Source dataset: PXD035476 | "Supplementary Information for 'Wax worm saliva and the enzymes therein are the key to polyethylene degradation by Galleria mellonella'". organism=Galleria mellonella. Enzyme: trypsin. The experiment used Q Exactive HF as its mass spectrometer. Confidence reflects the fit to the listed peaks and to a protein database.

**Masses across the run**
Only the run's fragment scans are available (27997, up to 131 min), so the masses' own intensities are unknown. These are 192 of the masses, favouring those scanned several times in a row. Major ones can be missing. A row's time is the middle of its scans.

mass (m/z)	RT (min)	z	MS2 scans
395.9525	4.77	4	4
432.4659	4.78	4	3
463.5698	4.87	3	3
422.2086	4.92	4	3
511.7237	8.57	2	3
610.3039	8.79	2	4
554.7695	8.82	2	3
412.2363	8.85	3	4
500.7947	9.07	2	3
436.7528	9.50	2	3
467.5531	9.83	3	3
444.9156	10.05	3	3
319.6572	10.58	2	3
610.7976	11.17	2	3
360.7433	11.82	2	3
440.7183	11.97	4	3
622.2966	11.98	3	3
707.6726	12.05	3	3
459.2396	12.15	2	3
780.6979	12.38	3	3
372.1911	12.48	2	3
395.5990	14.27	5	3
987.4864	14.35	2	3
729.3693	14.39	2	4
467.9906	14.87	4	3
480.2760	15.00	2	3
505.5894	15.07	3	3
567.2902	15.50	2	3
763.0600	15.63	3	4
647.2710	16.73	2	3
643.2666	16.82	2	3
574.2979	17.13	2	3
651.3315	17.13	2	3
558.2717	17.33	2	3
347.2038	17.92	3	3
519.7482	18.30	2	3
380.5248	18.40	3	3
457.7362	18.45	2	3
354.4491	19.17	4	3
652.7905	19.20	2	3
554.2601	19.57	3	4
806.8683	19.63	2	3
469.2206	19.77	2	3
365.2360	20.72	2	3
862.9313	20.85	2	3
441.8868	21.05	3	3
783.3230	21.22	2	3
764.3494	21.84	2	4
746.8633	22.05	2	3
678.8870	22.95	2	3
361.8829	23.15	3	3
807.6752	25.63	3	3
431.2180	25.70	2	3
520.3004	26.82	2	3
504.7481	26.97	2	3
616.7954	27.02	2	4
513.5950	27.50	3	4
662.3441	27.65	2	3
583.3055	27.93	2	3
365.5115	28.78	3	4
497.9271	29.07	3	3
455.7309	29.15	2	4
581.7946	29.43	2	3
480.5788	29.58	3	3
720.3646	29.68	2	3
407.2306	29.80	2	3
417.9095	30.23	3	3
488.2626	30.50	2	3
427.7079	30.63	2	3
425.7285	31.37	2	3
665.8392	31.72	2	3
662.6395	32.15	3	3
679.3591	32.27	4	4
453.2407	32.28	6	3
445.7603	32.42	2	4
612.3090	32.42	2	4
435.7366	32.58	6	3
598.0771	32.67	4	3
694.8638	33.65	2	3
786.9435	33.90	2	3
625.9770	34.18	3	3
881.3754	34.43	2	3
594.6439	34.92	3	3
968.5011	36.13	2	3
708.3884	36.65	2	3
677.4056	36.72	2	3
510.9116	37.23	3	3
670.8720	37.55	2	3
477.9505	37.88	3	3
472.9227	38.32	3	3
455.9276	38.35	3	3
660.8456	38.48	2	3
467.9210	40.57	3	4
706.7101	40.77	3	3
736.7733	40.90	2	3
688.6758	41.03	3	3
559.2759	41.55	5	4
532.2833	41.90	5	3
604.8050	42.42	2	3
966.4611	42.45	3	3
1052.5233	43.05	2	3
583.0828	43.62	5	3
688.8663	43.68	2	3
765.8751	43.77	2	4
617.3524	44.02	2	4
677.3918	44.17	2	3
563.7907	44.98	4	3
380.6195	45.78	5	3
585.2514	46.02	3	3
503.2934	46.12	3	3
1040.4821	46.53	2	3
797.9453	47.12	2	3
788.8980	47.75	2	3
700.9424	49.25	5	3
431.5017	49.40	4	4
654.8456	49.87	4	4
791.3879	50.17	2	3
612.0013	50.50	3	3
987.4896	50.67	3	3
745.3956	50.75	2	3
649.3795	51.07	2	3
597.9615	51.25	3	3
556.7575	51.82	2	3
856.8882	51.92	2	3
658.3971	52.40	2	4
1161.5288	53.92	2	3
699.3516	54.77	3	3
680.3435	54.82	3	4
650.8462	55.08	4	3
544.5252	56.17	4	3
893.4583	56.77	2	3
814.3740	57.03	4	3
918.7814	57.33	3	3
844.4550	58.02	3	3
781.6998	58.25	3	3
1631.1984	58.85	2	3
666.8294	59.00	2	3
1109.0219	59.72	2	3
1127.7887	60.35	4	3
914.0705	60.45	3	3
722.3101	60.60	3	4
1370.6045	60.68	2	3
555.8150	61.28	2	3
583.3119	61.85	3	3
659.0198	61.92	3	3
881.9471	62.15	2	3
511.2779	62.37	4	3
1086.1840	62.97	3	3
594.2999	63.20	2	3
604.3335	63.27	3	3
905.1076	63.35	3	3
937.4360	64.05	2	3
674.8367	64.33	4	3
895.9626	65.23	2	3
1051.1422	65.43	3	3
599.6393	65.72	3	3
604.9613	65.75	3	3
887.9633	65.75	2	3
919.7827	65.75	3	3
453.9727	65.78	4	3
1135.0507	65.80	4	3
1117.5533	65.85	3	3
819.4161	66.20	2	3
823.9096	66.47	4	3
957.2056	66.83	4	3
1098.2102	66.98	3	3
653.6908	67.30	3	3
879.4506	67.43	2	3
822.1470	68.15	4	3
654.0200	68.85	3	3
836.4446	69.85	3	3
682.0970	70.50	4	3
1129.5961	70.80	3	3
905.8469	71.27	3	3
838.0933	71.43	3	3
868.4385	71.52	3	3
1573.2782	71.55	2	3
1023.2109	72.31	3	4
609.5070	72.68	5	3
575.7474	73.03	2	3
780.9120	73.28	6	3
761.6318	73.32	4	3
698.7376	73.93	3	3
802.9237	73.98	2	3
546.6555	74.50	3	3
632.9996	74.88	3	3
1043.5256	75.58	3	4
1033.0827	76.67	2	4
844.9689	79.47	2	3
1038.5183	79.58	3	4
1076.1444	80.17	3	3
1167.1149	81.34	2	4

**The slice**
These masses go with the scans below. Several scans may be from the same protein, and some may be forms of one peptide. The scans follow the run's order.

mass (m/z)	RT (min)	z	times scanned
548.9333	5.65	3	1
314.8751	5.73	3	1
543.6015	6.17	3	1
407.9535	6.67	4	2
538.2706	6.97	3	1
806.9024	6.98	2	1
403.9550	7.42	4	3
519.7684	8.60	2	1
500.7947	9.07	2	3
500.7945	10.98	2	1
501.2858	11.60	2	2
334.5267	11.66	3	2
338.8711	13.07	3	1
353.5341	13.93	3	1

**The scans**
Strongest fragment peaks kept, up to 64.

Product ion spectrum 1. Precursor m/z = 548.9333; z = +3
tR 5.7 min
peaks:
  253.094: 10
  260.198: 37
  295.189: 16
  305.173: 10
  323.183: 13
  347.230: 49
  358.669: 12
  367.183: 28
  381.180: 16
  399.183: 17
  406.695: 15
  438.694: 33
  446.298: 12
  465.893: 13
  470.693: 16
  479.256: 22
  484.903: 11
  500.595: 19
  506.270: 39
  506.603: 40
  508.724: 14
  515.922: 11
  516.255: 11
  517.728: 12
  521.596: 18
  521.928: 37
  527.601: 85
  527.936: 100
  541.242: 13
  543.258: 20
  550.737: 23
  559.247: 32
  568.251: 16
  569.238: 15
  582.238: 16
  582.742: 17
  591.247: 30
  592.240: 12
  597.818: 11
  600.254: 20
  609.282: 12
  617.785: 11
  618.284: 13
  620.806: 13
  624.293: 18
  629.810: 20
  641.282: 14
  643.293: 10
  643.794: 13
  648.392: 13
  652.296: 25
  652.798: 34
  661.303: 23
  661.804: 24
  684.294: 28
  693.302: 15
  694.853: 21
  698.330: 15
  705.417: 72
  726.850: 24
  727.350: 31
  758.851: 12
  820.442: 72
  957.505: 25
Peak labels: 260.20 = y2, 295.19 = a3, 305.17 = b3-H2O, 323.18 = b3, 347.23 = y3, 446.30 = y4, 470.69 = b8²⁺, 479.26 = y9²⁺, 527.60 = precursor-CH4SO³⁺, 527.94 = precursor-CH4SO³⁺ 13C, 543.26 = precursor-NH3³⁺, 591.25 = b11-H2O²⁺, 600.25 = b11²⁺, 624.29 = b6-CH4SO, 629.81 = y12-CH4SO²⁺, 648.39 = y6, 652.80 = y12-H2O²⁺, 661.80 = y12²⁺, 684.29 = b13-H2O²⁺, 693.30 = b13²⁺, 705.42 = y7, 726.85 = y14-CH4SO²⁺, 727.35 = y14-CH4SO²⁺ 13C, 758.85 = y14²⁺, 820.44 = y8, 957.51 = y9
Ranked matches:
* KGHM(+15.99)AM(+15.99)HDGTTVSLK [confident, 99%]
Protein: Basic juvenile hormone-suppressible protein 1 (LOC113509921, A0A6J1WF64)

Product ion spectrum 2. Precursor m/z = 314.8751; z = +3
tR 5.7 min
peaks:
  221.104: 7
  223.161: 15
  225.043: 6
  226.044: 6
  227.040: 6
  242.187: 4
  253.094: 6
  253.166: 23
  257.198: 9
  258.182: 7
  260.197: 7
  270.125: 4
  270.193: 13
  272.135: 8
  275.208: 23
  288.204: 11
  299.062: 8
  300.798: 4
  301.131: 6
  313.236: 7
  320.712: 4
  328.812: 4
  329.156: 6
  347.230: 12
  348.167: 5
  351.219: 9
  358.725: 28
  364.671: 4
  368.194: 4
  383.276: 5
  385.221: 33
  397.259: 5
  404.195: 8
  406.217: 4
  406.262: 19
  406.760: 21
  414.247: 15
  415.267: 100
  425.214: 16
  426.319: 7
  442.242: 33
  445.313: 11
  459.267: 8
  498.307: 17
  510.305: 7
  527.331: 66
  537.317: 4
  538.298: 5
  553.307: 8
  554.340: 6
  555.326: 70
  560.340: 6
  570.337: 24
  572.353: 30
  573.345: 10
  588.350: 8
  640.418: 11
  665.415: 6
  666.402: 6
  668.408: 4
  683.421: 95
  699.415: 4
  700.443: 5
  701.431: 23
Peak labels: 223.16 = y4²⁺, 257.20 = y2-H2O, 258.18 = y2-NH3, 275.21 = y2, 329.16 = internal RDG, 358.73 = y6²⁺, 383.28 = b3, 385.22 = internal IRD, 406.26 = y7-H2O²⁺, 415.27 = y7²⁺, 442.24 = internal IRDG, 445.31 = y4, 498.31 = b4, 527.33 = a5, 537.32 = b5-H2O, 538.30 = b5-NH3, 555.33 = b5, 560.34 = y5, 640.42 = a6, 668.41 = b6, 699.42 = y6-NH3
Ranked matches:
* LIRDGIKK [confident, 99%]
Protein: Basic juvenile hormone-suppressible protein 1 (LOC113509921, A0A6J1WF64)

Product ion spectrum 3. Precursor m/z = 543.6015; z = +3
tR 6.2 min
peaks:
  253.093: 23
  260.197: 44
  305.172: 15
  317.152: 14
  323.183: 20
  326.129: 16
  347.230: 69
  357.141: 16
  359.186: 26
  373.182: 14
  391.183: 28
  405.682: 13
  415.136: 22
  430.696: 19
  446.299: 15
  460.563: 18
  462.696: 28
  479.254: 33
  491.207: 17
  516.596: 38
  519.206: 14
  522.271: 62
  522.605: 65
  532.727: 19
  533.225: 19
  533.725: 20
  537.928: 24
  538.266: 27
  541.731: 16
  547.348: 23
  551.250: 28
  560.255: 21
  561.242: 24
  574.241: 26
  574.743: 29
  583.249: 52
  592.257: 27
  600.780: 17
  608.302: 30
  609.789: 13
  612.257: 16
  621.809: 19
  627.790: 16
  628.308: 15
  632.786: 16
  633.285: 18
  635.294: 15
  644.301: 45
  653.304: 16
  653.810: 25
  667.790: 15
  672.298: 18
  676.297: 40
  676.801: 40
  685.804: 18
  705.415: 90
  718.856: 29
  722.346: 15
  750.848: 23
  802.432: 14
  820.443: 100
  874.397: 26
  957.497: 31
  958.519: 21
Against scan 1, the neutral mass is about 16.00 Da lighter. Shared peaks include scan 1's b3, y2, y3, y4, y7, y8, y9 and y9²⁺. Moved by the same mass, divided by the ion's charge: that scan's b8²⁺ to 462.70, b11²⁺ to 592.26, y12²⁺ to 653.81, y14²⁺ to 750.85.
Peak labels: 253.09 = internal HD, 260.20 = y2, 305.17 = b3-H2O, 323.18 = b3, 326.13 = internal GHM, 347.23 = y3, 446.30 = y4, 462.70 = b8²⁺, 479.25 = y9²⁺, 491.21 = b9²⁺, 522.27 = precursor-CH4SO³⁺, 522.61 = precursor-CH4SO³⁺ 13C, 532.73 = b10-H2O²⁺, 533.23 = b10-NH3²⁺, 533.73 = b10-NH3²⁺ 13C, 537.93 = precursor-NH3³⁺, 538.27 = precursor-NH3³⁺ 13C, 541.73 = b10²⁺, 547.35 = y5, 583.25 = b11-H2O²⁺, 592.26 = b11²⁺, 608.30 = b6-CH4SO, 621.81 = y12-CH4SO²⁺, 632.79 = b12-H2O²⁺, 633.29 = b12-NH3²⁺, 644.30 = a6, 653.81 = y12²⁺, 672.30 = b6, 676.30 = b13-H2O²⁺, 676.80 = b13-NH3²⁺, 705.42 = y7, 718.86 = y14-CH4SO²⁺, 722.35 = y13²⁺, 750.85 = y14²⁺, 802.43 = y8-H2O, 820.44 = y8, 957.50 = y9
Ranked matches:
* KGHMAM(+15.99)HDGTTVSLK [possible, 55%]
* KGHM(+15.99)AMHDGTTVSLK [possible, 45%]
Protein: Basic juvenile hormone-suppressible protein 1 (LOC113509921, A0A6J1WF64)

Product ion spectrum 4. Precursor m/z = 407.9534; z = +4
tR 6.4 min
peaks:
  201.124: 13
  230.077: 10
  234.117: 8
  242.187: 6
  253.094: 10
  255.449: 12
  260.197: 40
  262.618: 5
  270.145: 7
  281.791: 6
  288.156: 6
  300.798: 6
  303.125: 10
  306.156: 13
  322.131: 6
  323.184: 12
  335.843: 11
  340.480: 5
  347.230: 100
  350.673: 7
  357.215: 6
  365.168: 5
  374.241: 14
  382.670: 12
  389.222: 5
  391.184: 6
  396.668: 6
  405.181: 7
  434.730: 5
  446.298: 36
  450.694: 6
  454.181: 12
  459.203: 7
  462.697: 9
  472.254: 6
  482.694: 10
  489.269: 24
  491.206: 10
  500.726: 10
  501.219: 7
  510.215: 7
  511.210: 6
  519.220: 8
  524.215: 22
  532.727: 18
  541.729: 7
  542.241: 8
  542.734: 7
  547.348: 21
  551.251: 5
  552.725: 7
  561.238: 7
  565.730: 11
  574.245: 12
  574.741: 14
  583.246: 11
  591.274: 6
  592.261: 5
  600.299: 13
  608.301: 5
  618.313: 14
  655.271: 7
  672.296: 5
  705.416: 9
Against scan 1, this peptide measures about 15.99 Da lighter. Shared peaks include that scan's b3, y2, y3, y4 and y7. Shifted by that mass, divided by the ion's charge: scan 1's b8²⁺ to 462.70, b11²⁺ to 592.26.
Peak labels: 201.12 = internal TV, 242.19 = y2-H2O, 253.09 = internal HD, 260.20 = y2, 262.62 = b5-NH3²⁺, 270.15 = internal TVS-H2O, 288.16 = internal TVS, 306.16 = b3-NH3, 323.18 = b3, 347.23 = y3, 396.67 = b7-NH3²⁺, 405.18 = b7²⁺, 446.30 = y4, 454.18 = b8-NH3²⁺, 462.70 = b8²⁺, 482.69 = b9-NH3²⁺, 491.21 = b9²⁺, 532.73 = b10-H2O²⁺, 541.73 = b10²⁺, 547.35 = y5, 583.25 = b11-H2O²⁺, 592.26 = b11²⁺, 608.30 = b6-CH4SO, 655.27 = b6-NH3, 672.30 = b6, 705.42 = y7
Ranked matches:
* KGHM(+15.99)AMHDGTTVSLK [possible, 55%]
* KGHMAM(+15.99)HDGTTVSLK [possible, 45%]
Protein: Basic juvenile hormone-suppressible protein 1 (LOC113509921, A0A6J1WF64)

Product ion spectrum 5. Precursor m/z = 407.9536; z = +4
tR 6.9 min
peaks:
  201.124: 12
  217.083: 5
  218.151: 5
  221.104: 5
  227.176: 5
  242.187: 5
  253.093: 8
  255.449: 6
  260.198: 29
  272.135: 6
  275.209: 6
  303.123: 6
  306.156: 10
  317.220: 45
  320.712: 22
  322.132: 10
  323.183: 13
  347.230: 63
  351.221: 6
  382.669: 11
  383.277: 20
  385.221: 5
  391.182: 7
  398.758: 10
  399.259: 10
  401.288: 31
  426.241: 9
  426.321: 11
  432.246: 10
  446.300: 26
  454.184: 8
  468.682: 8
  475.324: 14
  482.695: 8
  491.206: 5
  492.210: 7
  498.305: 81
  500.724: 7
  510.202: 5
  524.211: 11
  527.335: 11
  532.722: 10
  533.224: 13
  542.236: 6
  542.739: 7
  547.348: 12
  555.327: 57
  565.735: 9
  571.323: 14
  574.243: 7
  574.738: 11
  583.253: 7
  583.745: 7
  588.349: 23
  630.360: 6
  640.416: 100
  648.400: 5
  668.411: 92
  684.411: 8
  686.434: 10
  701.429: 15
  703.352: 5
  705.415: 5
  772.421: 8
Relative to scan 1, the neutral mass is about 15.99 Da lighter. Shared peaks include scan 1's b3, y2, y3, y4, y6 and y7.
Peak labels: 242.19 = y2-H2O, 260.20 = y2, 306.16 = b3-NH3, 323.18 = b3, 347.23 = y3, 446.30 = y4, 454.18 = b8-NH3²⁺, 482.70 = b9-NH3²⁺, 491.21 = b9²⁺, 532.72 = b10-H2O²⁺, 533.22 = b10-NH3²⁺, 547.35 = y5, 583.25 = b11-H2O²⁺, 583.75 = b11-NH3²⁺, 648.40 = y6, 705.42 = y7
Ranked matches:
* KGHMAM(+15.99)HDGTTVSLK [possible, 60%]
* KGHM(+15.99)AMHDGTTVSLK [possible, 40%]
Protein: Basic juvenile hormone-suppressible protein 1 (LOC113509921, A0A6J1WF64)

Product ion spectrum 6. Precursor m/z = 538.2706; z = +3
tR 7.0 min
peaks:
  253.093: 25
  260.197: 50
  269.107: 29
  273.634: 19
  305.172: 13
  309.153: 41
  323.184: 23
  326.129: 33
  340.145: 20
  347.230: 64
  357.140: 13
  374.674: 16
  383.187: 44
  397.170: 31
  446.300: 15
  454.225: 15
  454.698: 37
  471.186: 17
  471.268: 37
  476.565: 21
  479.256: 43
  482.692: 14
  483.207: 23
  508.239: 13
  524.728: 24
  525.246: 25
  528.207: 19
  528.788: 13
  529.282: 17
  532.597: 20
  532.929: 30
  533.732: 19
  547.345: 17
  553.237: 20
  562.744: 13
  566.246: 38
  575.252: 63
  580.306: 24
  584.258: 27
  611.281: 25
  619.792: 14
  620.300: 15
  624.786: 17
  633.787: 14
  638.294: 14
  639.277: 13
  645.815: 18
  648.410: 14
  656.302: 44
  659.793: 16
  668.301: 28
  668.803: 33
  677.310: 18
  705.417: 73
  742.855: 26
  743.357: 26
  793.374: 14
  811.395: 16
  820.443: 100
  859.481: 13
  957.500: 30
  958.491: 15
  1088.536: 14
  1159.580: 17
Against scan 1, this peptide measures about 31.99 Da lighter. Shared peaks include scan 1's b3, y2, y3, y4, y7, y8, y9 and y9²⁺. Shifted by that mass, divided by the ion's charge: scan 1's b8²⁺ to 454.70, b11²⁺ to 584.26, b13²⁺ to 677.31, y12²⁺ to 645.82, y14²⁺ to 742.86.
Peak labels: 253.09 = internal HD, 260.20 = y2, 269.11 = internal HM, 305.17 = b3-H2O, 323.18 = b3, 326.13 = internal GHM, 340.15 = internal HMA, 347.23 = y3, 446.30 = y4, 454.23 = b4, 454.70 = b8²⁺, 471.19 = internal HMAM, 476.57 = y13³⁺, 479.26 = y9²⁺, 483.21 = b9²⁺, 508.24 = b5-NH3, 524.73 = b10-H2O²⁺, 532.60 = precursor-NH3³⁺, 532.93 = precursor-NH3³⁺ 13C, 533.73 = b10²⁺, 547.35 = y5, 575.25 = b11-H2O²⁺, 584.26 = b11²⁺, 624.79 = b12-H2O²⁺, 633.79 = b12²⁺, 638.29 = b6-H2O, 639.28 = b6-NH3, 645.82 = y12²⁺, 656.30 = b6, 668.30 = b13-H2O²⁺, 668.80 = b13-H2O²⁺ 13C, 677.31 = b13²⁺, 705.42 = y7, 742.86 = y14²⁺, 743.36 = y14²⁺ 13C, 820.44 = y8, 957.50 = y9, 1088.54 = y10, 1159.58 = y11
Ranked matches:
* KGHMAMHDGTTVSLK [confident, 99%]
Protein: Basic juvenile hormone-suppressible protein 1 (LOC113509921, A0A6J1WF64)

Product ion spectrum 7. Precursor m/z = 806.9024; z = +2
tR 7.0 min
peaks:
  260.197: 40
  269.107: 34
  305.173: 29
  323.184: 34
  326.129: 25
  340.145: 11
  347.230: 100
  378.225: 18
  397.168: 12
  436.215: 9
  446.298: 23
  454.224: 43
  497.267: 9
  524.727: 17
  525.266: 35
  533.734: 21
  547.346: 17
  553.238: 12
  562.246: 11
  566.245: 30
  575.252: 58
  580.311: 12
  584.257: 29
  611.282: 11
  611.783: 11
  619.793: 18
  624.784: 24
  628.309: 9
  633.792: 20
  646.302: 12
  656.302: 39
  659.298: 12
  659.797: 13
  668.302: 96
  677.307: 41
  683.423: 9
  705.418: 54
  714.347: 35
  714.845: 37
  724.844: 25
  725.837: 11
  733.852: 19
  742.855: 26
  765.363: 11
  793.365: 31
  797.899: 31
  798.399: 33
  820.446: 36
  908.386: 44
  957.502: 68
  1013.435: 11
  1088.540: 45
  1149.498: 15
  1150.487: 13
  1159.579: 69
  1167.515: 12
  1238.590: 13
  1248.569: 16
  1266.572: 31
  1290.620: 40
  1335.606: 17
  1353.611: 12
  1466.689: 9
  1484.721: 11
Same neutral mass as scan 6, at another charge and at about the same time. Recurring here: scan 6's y4, y5, y7, y8, y9, y10, y11 and y14²⁺.
Peak labels: 260.20 = y2, 269.11 = internal HM, 305.17 = b3-H2O, 323.18 = b3, 326.13 = internal GHM, 340.15 = internal HMA, 347.23 = y3, 397.17 = internal GHMA, 436.22 = b4-H2O, 446.30 = y4, 454.22 = b4, 497.27 = a5, 524.73 = b10-H2O²⁺, 525.27 = b5, 533.73 = b10²⁺, 547.35 = y5, 575.25 = b11-H2O²⁺, 584.26 = b11²⁺, 624.78 = b12-H2O²⁺, 628.31 = a6, 633.79 = b12²⁺, 656.30 = b6, 668.30 = b13-H2O²⁺, 677.31 = b13²⁺, 705.42 = y7, 714.35 = y13²⁺, 714.85 = y13²⁺ 13C, 724.84 = b14-H2O²⁺, 733.85 = b14²⁺, 742.86 = y14²⁺, 765.36 = a7, 793.37 = b7, 797.90 = precursor-H2O²⁺, 798.40 = precursor-NH3²⁺, 820.45 = y8, 908.39 = b8, 957.50 = y9, 1088.54 = y10, 1149.50 = b11-H2O, 1150.49 = b11-NH3, 1159.58 = y11, 1167.52 = b11, 1248.57 = b12-H2O, 1266.57 = b12, 1290.62 = y12, 1335.61 = b13-H2O, 1353.61 = b13, 1466.69 = b14, 1484.72 = y14
Ranked matches:
* KGHMAMHDGTTVSLK [confident, 99%]
Protein: Basic juvenile hormone-suppressible protein 1 (LOC113509921, A0A6J1WF64)

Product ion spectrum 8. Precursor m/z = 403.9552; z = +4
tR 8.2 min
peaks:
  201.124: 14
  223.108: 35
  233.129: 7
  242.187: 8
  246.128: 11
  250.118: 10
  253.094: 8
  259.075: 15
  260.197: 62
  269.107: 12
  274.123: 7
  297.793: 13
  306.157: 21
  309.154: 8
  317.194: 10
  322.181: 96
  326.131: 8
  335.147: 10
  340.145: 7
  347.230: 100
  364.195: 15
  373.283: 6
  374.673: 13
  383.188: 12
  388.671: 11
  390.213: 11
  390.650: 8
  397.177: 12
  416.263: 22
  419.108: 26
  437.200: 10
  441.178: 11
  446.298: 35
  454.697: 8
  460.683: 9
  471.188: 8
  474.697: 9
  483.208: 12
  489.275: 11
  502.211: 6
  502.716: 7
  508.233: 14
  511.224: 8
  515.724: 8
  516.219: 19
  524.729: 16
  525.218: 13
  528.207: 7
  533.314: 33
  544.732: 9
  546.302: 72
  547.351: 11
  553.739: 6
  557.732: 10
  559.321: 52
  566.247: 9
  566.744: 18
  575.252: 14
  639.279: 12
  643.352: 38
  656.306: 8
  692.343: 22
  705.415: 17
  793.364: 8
The same neutral mass as scan 7, at another charge. Recurring here: that scan's b6, b7, y2, y3, y4, y5 and y7.
Peak labels: 242.19 = y2-H2O, 260.20 = y2, 306.16 = b3-NH3, 326.13 = internal GHM, 340.15 = internal HMA, 347.23 = y3, 388.67 = b7-NH3²⁺, 437.20 = b4-NH3, 446.30 = y4, 454.70 = b8²⁺, 471.19 = internal HMAM, 474.70 = b9-NH3²⁺, 483.21 = b9²⁺, 508.23 = b5-NH3, 524.73 = b10-H2O²⁺, 525.22 = b10-NH3²⁺, 547.35 = y5, 575.25 = b11-H2O²⁺, 639.28 = b6-NH3, 656.31 = b6, 705.42 = y7, 793.36 = b7
Ranked matches:
* KGHMAMHDGTTVSLK [confident, 99%]
Protein: Basic juvenile hormone-suppressible protein 1 (LOC113509921, A0A6J1WF64)

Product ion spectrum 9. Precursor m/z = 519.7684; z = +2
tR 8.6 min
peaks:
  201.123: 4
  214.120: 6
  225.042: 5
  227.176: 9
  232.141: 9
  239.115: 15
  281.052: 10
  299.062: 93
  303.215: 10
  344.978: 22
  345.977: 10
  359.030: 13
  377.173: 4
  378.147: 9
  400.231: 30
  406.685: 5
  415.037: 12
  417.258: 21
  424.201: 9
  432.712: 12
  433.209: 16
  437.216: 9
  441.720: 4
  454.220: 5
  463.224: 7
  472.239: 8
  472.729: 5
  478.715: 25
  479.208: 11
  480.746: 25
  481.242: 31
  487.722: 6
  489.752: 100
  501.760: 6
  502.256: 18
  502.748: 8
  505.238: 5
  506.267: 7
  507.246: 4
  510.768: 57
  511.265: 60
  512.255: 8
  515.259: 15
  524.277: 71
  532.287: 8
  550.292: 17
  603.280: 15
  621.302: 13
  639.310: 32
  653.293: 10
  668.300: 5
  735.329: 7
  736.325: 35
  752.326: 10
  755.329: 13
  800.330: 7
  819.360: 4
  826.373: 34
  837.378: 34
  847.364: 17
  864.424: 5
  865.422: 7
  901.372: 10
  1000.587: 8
Peak labels: 227.18 = b2, 303.22 = y2, 400.23 = y3-NH3, 406.69 = y6²⁺, 417.26 = y3, 424.20 = b7-NH3²⁺, 432.71 = b7²⁺, 454.22 = y7-H2O²⁺, 463.22 = y7²⁺, 507.25 = b4, 510.77 = precursor-H2O²⁺, 511.27 = precursor-H2O²⁺ 13C, 515.26 = y4-NH3, 532.29 = y4, 736.33 = b6, 864.42 = b7
Ranked matches:
* LLLEDNKR and a calcium ion in place of two protons (+37.947 Da), position not fixed by the fragments [probable, 90%]
Protein: Basic juvenile hormone-suppressible protein 1 (LOC113509921, A0A6J1WF64)

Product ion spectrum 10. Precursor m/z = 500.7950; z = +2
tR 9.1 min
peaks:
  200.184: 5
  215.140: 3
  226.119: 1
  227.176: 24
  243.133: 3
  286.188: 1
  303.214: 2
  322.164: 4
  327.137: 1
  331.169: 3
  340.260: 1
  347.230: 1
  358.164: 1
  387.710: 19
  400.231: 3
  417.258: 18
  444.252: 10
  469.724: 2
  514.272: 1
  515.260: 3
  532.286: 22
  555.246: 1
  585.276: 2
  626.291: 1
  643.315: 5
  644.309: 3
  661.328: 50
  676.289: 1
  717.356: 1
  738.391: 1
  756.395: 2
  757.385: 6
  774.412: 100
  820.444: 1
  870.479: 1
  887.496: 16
Against scan 9, this peptide measures about 37.95 Da lighter. Recurring here: that scan's b2, y2, y3 and y4. Shifted by that mass, divided by the ion's charge: that scan's y6²⁺ to 387.71, y7²⁺ to 444.25.
Peak labels: 215.14 = internal LE-CO, 227.18 = b2, 243.13 = internal LE, 286.19 = y2-NH3, 303.21 = y2, 322.16 = y5-H2O²⁺, 331.17 = y5²⁺, 340.26 = b3, 358.16 = internal LED, 387.71 = y6²⁺, 400.23 = y3-NH3, 417.26 = y3, 444.25 = y7²⁺, 514.27 = y4-H2O, 515.26 = y4-NH3, 532.29 = y4, 643.32 = y5-H2O, 661.33 = y5, 756.40 = y6-H2O, 757.39 = y6-NH3, 774.41 = y6, 887.50 = y7
Ranked matches:
* LLLEDNKR [confident, 99%]
Protein: Basic juvenile hormone-suppressible protein 1 (LOC113509921, A0A6J1WF64)

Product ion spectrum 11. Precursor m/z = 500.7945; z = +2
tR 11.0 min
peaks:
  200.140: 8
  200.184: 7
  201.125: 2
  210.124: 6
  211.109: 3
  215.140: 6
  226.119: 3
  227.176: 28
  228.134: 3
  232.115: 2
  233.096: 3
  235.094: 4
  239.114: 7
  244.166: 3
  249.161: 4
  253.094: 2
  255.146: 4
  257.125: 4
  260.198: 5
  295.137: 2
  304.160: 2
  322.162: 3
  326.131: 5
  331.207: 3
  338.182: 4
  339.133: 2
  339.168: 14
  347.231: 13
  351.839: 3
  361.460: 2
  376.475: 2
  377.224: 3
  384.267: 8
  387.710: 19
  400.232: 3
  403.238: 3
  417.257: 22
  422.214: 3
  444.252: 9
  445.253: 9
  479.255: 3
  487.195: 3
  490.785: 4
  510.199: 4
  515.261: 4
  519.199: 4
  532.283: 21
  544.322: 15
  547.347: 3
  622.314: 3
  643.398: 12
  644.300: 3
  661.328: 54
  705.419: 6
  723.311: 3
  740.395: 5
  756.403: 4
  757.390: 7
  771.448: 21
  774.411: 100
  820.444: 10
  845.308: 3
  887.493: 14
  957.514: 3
Same precursor as scan 10, but 2 min later. Recurring here: scan 10's b2, y3, y4, y5, y6, y6²⁺, y7 and y7²⁺.
Peak labels: 227.18 = b2, 322.16 = y5-H2O²⁺, 387.71 = y6²⁺, 400.23 = y3-NH3, 417.26 = y3, 444.25 = y7²⁺, 515.26 = y4-NH3, 532.28 = y4, 644.30 = y5-NH3, 661.33 = y5, 756.40 = y6-H2O, 757.39 = y6-NH3, 774.41 = y6, 887.49 = y7
Ranked matches:
* LLLEDNKR [confident, 99%]
Protein: Basic juvenile hormone-suppressible protein 1 (LOC113509921, A0A6J1WF64)
Probably mixed in: GHMAM(+15.99)HDGTTVSLK/3 at m/z 500.90, with 260.20 = y2, 326.13 = b3, 347.23 = y3, 547.35 = y5, 705.42 = y7, 820.44 = y8

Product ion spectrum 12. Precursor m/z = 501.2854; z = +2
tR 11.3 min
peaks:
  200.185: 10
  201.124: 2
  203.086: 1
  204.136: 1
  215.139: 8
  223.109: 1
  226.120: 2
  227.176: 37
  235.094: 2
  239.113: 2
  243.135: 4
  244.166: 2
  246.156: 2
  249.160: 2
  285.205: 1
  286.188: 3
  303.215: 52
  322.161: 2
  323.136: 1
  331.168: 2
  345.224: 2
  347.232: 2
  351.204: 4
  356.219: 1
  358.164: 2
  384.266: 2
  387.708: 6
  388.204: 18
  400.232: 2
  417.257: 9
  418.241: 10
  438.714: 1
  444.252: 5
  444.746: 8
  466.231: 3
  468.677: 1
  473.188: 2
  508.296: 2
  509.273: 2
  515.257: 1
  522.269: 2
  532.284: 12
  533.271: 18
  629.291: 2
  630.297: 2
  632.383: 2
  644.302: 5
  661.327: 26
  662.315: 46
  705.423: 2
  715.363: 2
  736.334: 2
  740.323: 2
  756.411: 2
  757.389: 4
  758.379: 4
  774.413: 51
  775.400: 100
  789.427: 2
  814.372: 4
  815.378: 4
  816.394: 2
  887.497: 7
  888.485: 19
Relative to scan 10, this peptide measures about 0.98 Da heavier. Recurring here: that scan's b2 and y2. Moved by the same mass, divided by the ion's charge: scan 10's y3 to 418.24, y4 to 533.27, y5 to 662.32, y6 to 775.40, y6²⁺ to 388.20.
Peak labels: 215.14 = internal LE-CO, 227.18 = b2, 243.14 = internal LE, 285.21 = y2-H2O, 286.19 = y2-NH3, 303.22 = y2, 356.22 = internal LLE, 358.16 = internal LED, 388.20 = y6²⁺, 400.23 = y3-H2O, 418.24 = y3, 444.75 = y7²⁺, 473.19 = internal LEDN(+0.98), 515.26 = y4-H2O, 533.27 = y4, 644.30 = y5-H2O, 662.32 = y5, 757.39 = y6-H2O, 758.38 = y6-NH3, 775.40 = y6, 888.49 = y7
Ranked matches:
* LLLEDN(+0.98)KR [confident, 99%]
Protein: Basic juvenile hormone-suppressible protein 1 (LOC113509921, A0A6J1WF64)

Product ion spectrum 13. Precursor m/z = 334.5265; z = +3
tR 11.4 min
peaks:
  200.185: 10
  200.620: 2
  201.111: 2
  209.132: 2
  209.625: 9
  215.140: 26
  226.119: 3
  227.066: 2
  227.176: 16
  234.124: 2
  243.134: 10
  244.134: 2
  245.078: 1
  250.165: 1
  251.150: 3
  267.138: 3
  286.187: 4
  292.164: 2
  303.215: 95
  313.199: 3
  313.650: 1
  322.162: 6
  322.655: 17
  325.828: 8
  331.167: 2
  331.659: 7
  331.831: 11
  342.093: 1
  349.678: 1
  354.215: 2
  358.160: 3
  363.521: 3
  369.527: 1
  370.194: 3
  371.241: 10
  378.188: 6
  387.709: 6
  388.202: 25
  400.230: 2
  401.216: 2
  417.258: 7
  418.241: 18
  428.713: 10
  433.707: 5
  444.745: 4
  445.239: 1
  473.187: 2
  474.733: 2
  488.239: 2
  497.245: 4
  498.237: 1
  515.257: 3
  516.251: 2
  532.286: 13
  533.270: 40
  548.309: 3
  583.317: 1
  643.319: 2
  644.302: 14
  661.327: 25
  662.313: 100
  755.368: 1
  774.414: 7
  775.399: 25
Same neutral mass as scan 12, at another charge and at about the same time. The peaks in common include scan 12's b2, y2, y3, y4, y5, y6, y6²⁺ and y7²⁺.
Peak labels: 201.11 = y3-NH3²⁺, 209.63 = y3²⁺, 215.14 = internal LE-CO, 227.07 = internal ED-H2O, 227.18 = b2, 243.13 = internal LE, 245.08 = internal ED, 267.14 = y4²⁺, 286.19 = y2-NH3, 303.22 = y2, 322.66 = y5-H2O²⁺, 331.66 = y5²⁺, 358.16 = internal LED, 388.20 = y6²⁺, 400.23 = y3-H2O, 401.22 = y3-NH3, 418.24 = y3, 444.75 = y7²⁺, 473.19 = internal LEDN(+0.98), 515.26 = y4-H2O, 533.27 = y4, 644.30 = y5-H2O, 662.31 = y5, 775.40 = y6
Ranked matches:
* LLLEDN(+0.98)KR [confident, 99%]
Protein: Basic juvenile hormone-suppressible protein 1 (LOC113509921, A0A6J1WF64)

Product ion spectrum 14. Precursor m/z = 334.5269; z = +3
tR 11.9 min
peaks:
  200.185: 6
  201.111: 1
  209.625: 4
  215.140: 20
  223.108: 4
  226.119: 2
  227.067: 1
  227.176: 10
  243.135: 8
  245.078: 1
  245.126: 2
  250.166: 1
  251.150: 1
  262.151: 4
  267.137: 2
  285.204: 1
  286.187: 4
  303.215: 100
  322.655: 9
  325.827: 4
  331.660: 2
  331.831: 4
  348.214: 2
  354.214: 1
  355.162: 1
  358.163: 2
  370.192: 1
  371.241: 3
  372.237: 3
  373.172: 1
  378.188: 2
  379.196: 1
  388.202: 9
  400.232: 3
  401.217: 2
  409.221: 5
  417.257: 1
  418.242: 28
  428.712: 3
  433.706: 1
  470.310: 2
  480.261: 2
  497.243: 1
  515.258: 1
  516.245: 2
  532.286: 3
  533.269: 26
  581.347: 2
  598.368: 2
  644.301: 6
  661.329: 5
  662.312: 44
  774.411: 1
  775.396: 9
Same precursor as scan 13. Shared peaks include that scan's y3, y3²⁺, y4, y4²⁺, y5, y5²⁺, y6 and y6²⁺.
Peak labels: 201.11 = y3-NH3²⁺, 209.63 = y3²⁺, 215.14 = internal LE-CO, 227.07 = internal ED-H2O, 227.18 = b2, 243.14 = internal LE, 245.08 = internal ED, 267.14 = y4²⁺, 285.20 = y2-H2O, 286.19 = y2-NH3, 303.22 = y2, 322.66 = y5-H2O²⁺, 331.66 = y5²⁺, 358.16 = internal LED, 379.20 = y6-H2O²⁺, 388.20 = y6²⁺, 400.23 = y3-H2O, 401.22 = y3-NH3, 418.24 = y3, 515.26 = y4-H2O, 516.25 = y4-NH3, 533.27 = y4, 644.30 = y5-H2O, 662.31 = y5, 775.40 = y6
Ranked matches:
* LLLEDN(+0.98)KR [confident, 99%]
Protein: Basic juvenile hormone-suppressible protein 1 (LOC113509921, A0A6J1WF64)

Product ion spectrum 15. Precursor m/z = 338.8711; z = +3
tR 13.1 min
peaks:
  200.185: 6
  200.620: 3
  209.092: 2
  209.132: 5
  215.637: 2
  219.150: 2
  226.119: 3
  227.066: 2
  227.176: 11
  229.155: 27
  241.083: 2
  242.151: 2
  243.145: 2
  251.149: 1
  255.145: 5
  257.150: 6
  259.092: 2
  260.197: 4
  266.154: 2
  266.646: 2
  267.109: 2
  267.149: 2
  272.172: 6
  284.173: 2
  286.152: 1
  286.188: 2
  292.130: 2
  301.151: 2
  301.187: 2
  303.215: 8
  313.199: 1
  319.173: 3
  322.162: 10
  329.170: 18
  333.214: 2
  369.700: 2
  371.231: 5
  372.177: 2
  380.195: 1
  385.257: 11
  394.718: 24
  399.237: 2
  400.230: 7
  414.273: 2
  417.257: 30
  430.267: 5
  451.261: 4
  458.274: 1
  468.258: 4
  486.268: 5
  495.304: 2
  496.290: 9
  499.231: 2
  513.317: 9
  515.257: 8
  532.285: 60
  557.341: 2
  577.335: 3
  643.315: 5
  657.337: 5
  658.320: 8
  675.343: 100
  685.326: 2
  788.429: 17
Compared with scan 10, the neutral mass is about 14.02 Da heavier. Recurring here: that scan's b2, y2, y3 and y4. Moved by the same mass, divided by the ion's charge: scan 10's y5 to 675.34, y6 to 788.43, y6²⁺ to 394.72, y7²⁺ to 451.26.
Peak labels: 200.62 = y3-NH3²⁺, 209.13 = y3²⁺, 227.18 = b2, 229.16 = internal LE(+14.02)-CO, 241.08 = internal E(+14.02)D-H2O, 243.15 = internal NK, 257.15 = internal LE(+14.02), 259.09 = internal E(+14.02)D, 266.65 = y4²⁺, 286.19 = y2-NH3, 303.22 = y2, 329.17 = y5-H2O²⁺, 372.18 = internal LE(+14.02)D, 394.72 = y6²⁺, 400.23 = y3-NH3, 417.26 = y3, 451.26 = y7²⁺, 515.26 = y4-NH3, 532.29 = y4, 657.34 = y5-H2O, 658.32 = y5-NH3, 675.34 = y5, 788.43 = y6
Ranked matches:
* LLLE(+14.02)DNKR [probable, 90%]
Protein: Basic juvenile hormone-suppressible protein 1 (LOC113509921, A0A6J1WF64)

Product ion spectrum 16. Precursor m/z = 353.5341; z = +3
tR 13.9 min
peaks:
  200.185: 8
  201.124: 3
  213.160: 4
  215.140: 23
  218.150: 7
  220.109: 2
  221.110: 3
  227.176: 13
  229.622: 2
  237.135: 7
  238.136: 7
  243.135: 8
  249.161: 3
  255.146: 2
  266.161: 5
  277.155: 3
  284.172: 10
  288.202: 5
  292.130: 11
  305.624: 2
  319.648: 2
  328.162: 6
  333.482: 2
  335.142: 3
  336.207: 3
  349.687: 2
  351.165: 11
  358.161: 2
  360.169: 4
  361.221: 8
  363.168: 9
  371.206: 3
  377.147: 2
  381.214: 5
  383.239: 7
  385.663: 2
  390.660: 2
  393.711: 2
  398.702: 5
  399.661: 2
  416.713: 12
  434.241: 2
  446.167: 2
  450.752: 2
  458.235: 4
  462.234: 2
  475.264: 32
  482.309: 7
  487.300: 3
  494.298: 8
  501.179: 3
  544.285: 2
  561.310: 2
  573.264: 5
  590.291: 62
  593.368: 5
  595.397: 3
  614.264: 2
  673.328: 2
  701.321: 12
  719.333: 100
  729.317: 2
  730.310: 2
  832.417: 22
Relative to scan 10, this peptide measures about 58.01 Da heavier. Shared peaks include scan 10's b2. Shifted by that mass, divided by the ion's charge: that scan's y2 to 361.22, y3 to 475.26, y4 to 590.29, y5 to 719.33, y5²⁺ to 360.17.
Peak labels: 215.14 = internal LE-CO, 227.18 = b2, 229.62 = y3-NH3²⁺, 238.14 = y3²⁺, 243.14 = internal LE, 351.17 = y5-H2O²⁺, 358.16 = internal LED, 360.17 = y5²⁺, 361.22 = y2, 416.71 = y6²⁺, 458.24 = y3-NH3, 475.26 = y3, 573.26 = y4-NH3, 590.29 = y4, 701.32 = y5-H2O, 719.33 = y5, 832.42 = y6
Ranked matches:
* LLLEDNK(+58.01)R [likely, 75%]
Protein: Basic juvenile hormone-suppressible protein 1 (LOC113509921, A0A6J1WF64), if the peptide is right

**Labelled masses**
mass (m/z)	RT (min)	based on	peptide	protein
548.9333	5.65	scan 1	KGHM(+15.99)AM(+15.99)HDGTTVSLK	Basic juvenile hormone-suppressible protein 1 (A0A6J1WF64)
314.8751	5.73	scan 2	LIRDGIKK	Basic juvenile hormone-suppressible protein 1 (A0A6J1WF64)
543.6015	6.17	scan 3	KGHMAM(+15.99)HDGTTVSLK (site uncertain)	Basic juvenile hormone-suppressible protein 1 (A0A6J1WF64)
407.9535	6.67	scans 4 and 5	KGHMAM(+15.99)HDGTTVSLK (site uncertain)	Basic juvenile hormone-suppressible protein 1 (A0A6J1WF64)
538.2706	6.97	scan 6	KGHMAMHDGTTVSLK	Basic juvenile hormone-suppressible protein 1 (A0A6J1WF64)
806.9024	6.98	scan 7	KGHMAMHDGTTVSLK	Basic juvenile hormone-suppressible protein 1 (A0A6J1WF64)
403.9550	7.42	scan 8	KGHMAMHDGTTVSLK	Basic juvenile hormone-suppressible protein 1 (A0A6J1WF64)
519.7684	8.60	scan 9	LLLEDNKR and a calcium ion in place of two protons (+37.947 Da), position not fixed by the fragments	Basic juvenile hormone-suppressible protein 1 (A0A6J1WF64)
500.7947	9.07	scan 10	LLLEDNKR	Basic juvenile hormone-suppressible protein 1 (A0A6J1WF64)
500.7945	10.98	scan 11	LLLEDNKR	Basic juvenile hormone-suppressible protein 1 (A0A6J1WF64)
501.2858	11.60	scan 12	LLLEDN(+0.98)KR	Basic juvenile hormone-suppressible protein 1 (A0A6J1WF64)
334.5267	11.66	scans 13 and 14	LLLEDN(+0.98)KR	Basic juvenile hormone-suppressible protein 1 (A0A6J1WF64)
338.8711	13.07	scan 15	LLLE(+14.02)DNKR	Basic juvenile hormone-suppressible protein 1 (A0A6J1WF64)
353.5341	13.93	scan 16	LLLEDNK(+58.01)R (uncertain)	Basic juvenile hormone-suppressible protein 1 (A0A6J1WF64), if the peptide is right

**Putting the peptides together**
- Scans 1, 2, 3, 4, 5, 6, 7, 8, 9, 10, 11, 12, 13, 14 and 15: 3 peptides of Basic juvenile hormone-suppressible protein 1 (LOC113509921, A0A6J1WF64). These scans cover residues 339-368 of its 752 residues. Scan 16 may belong here too.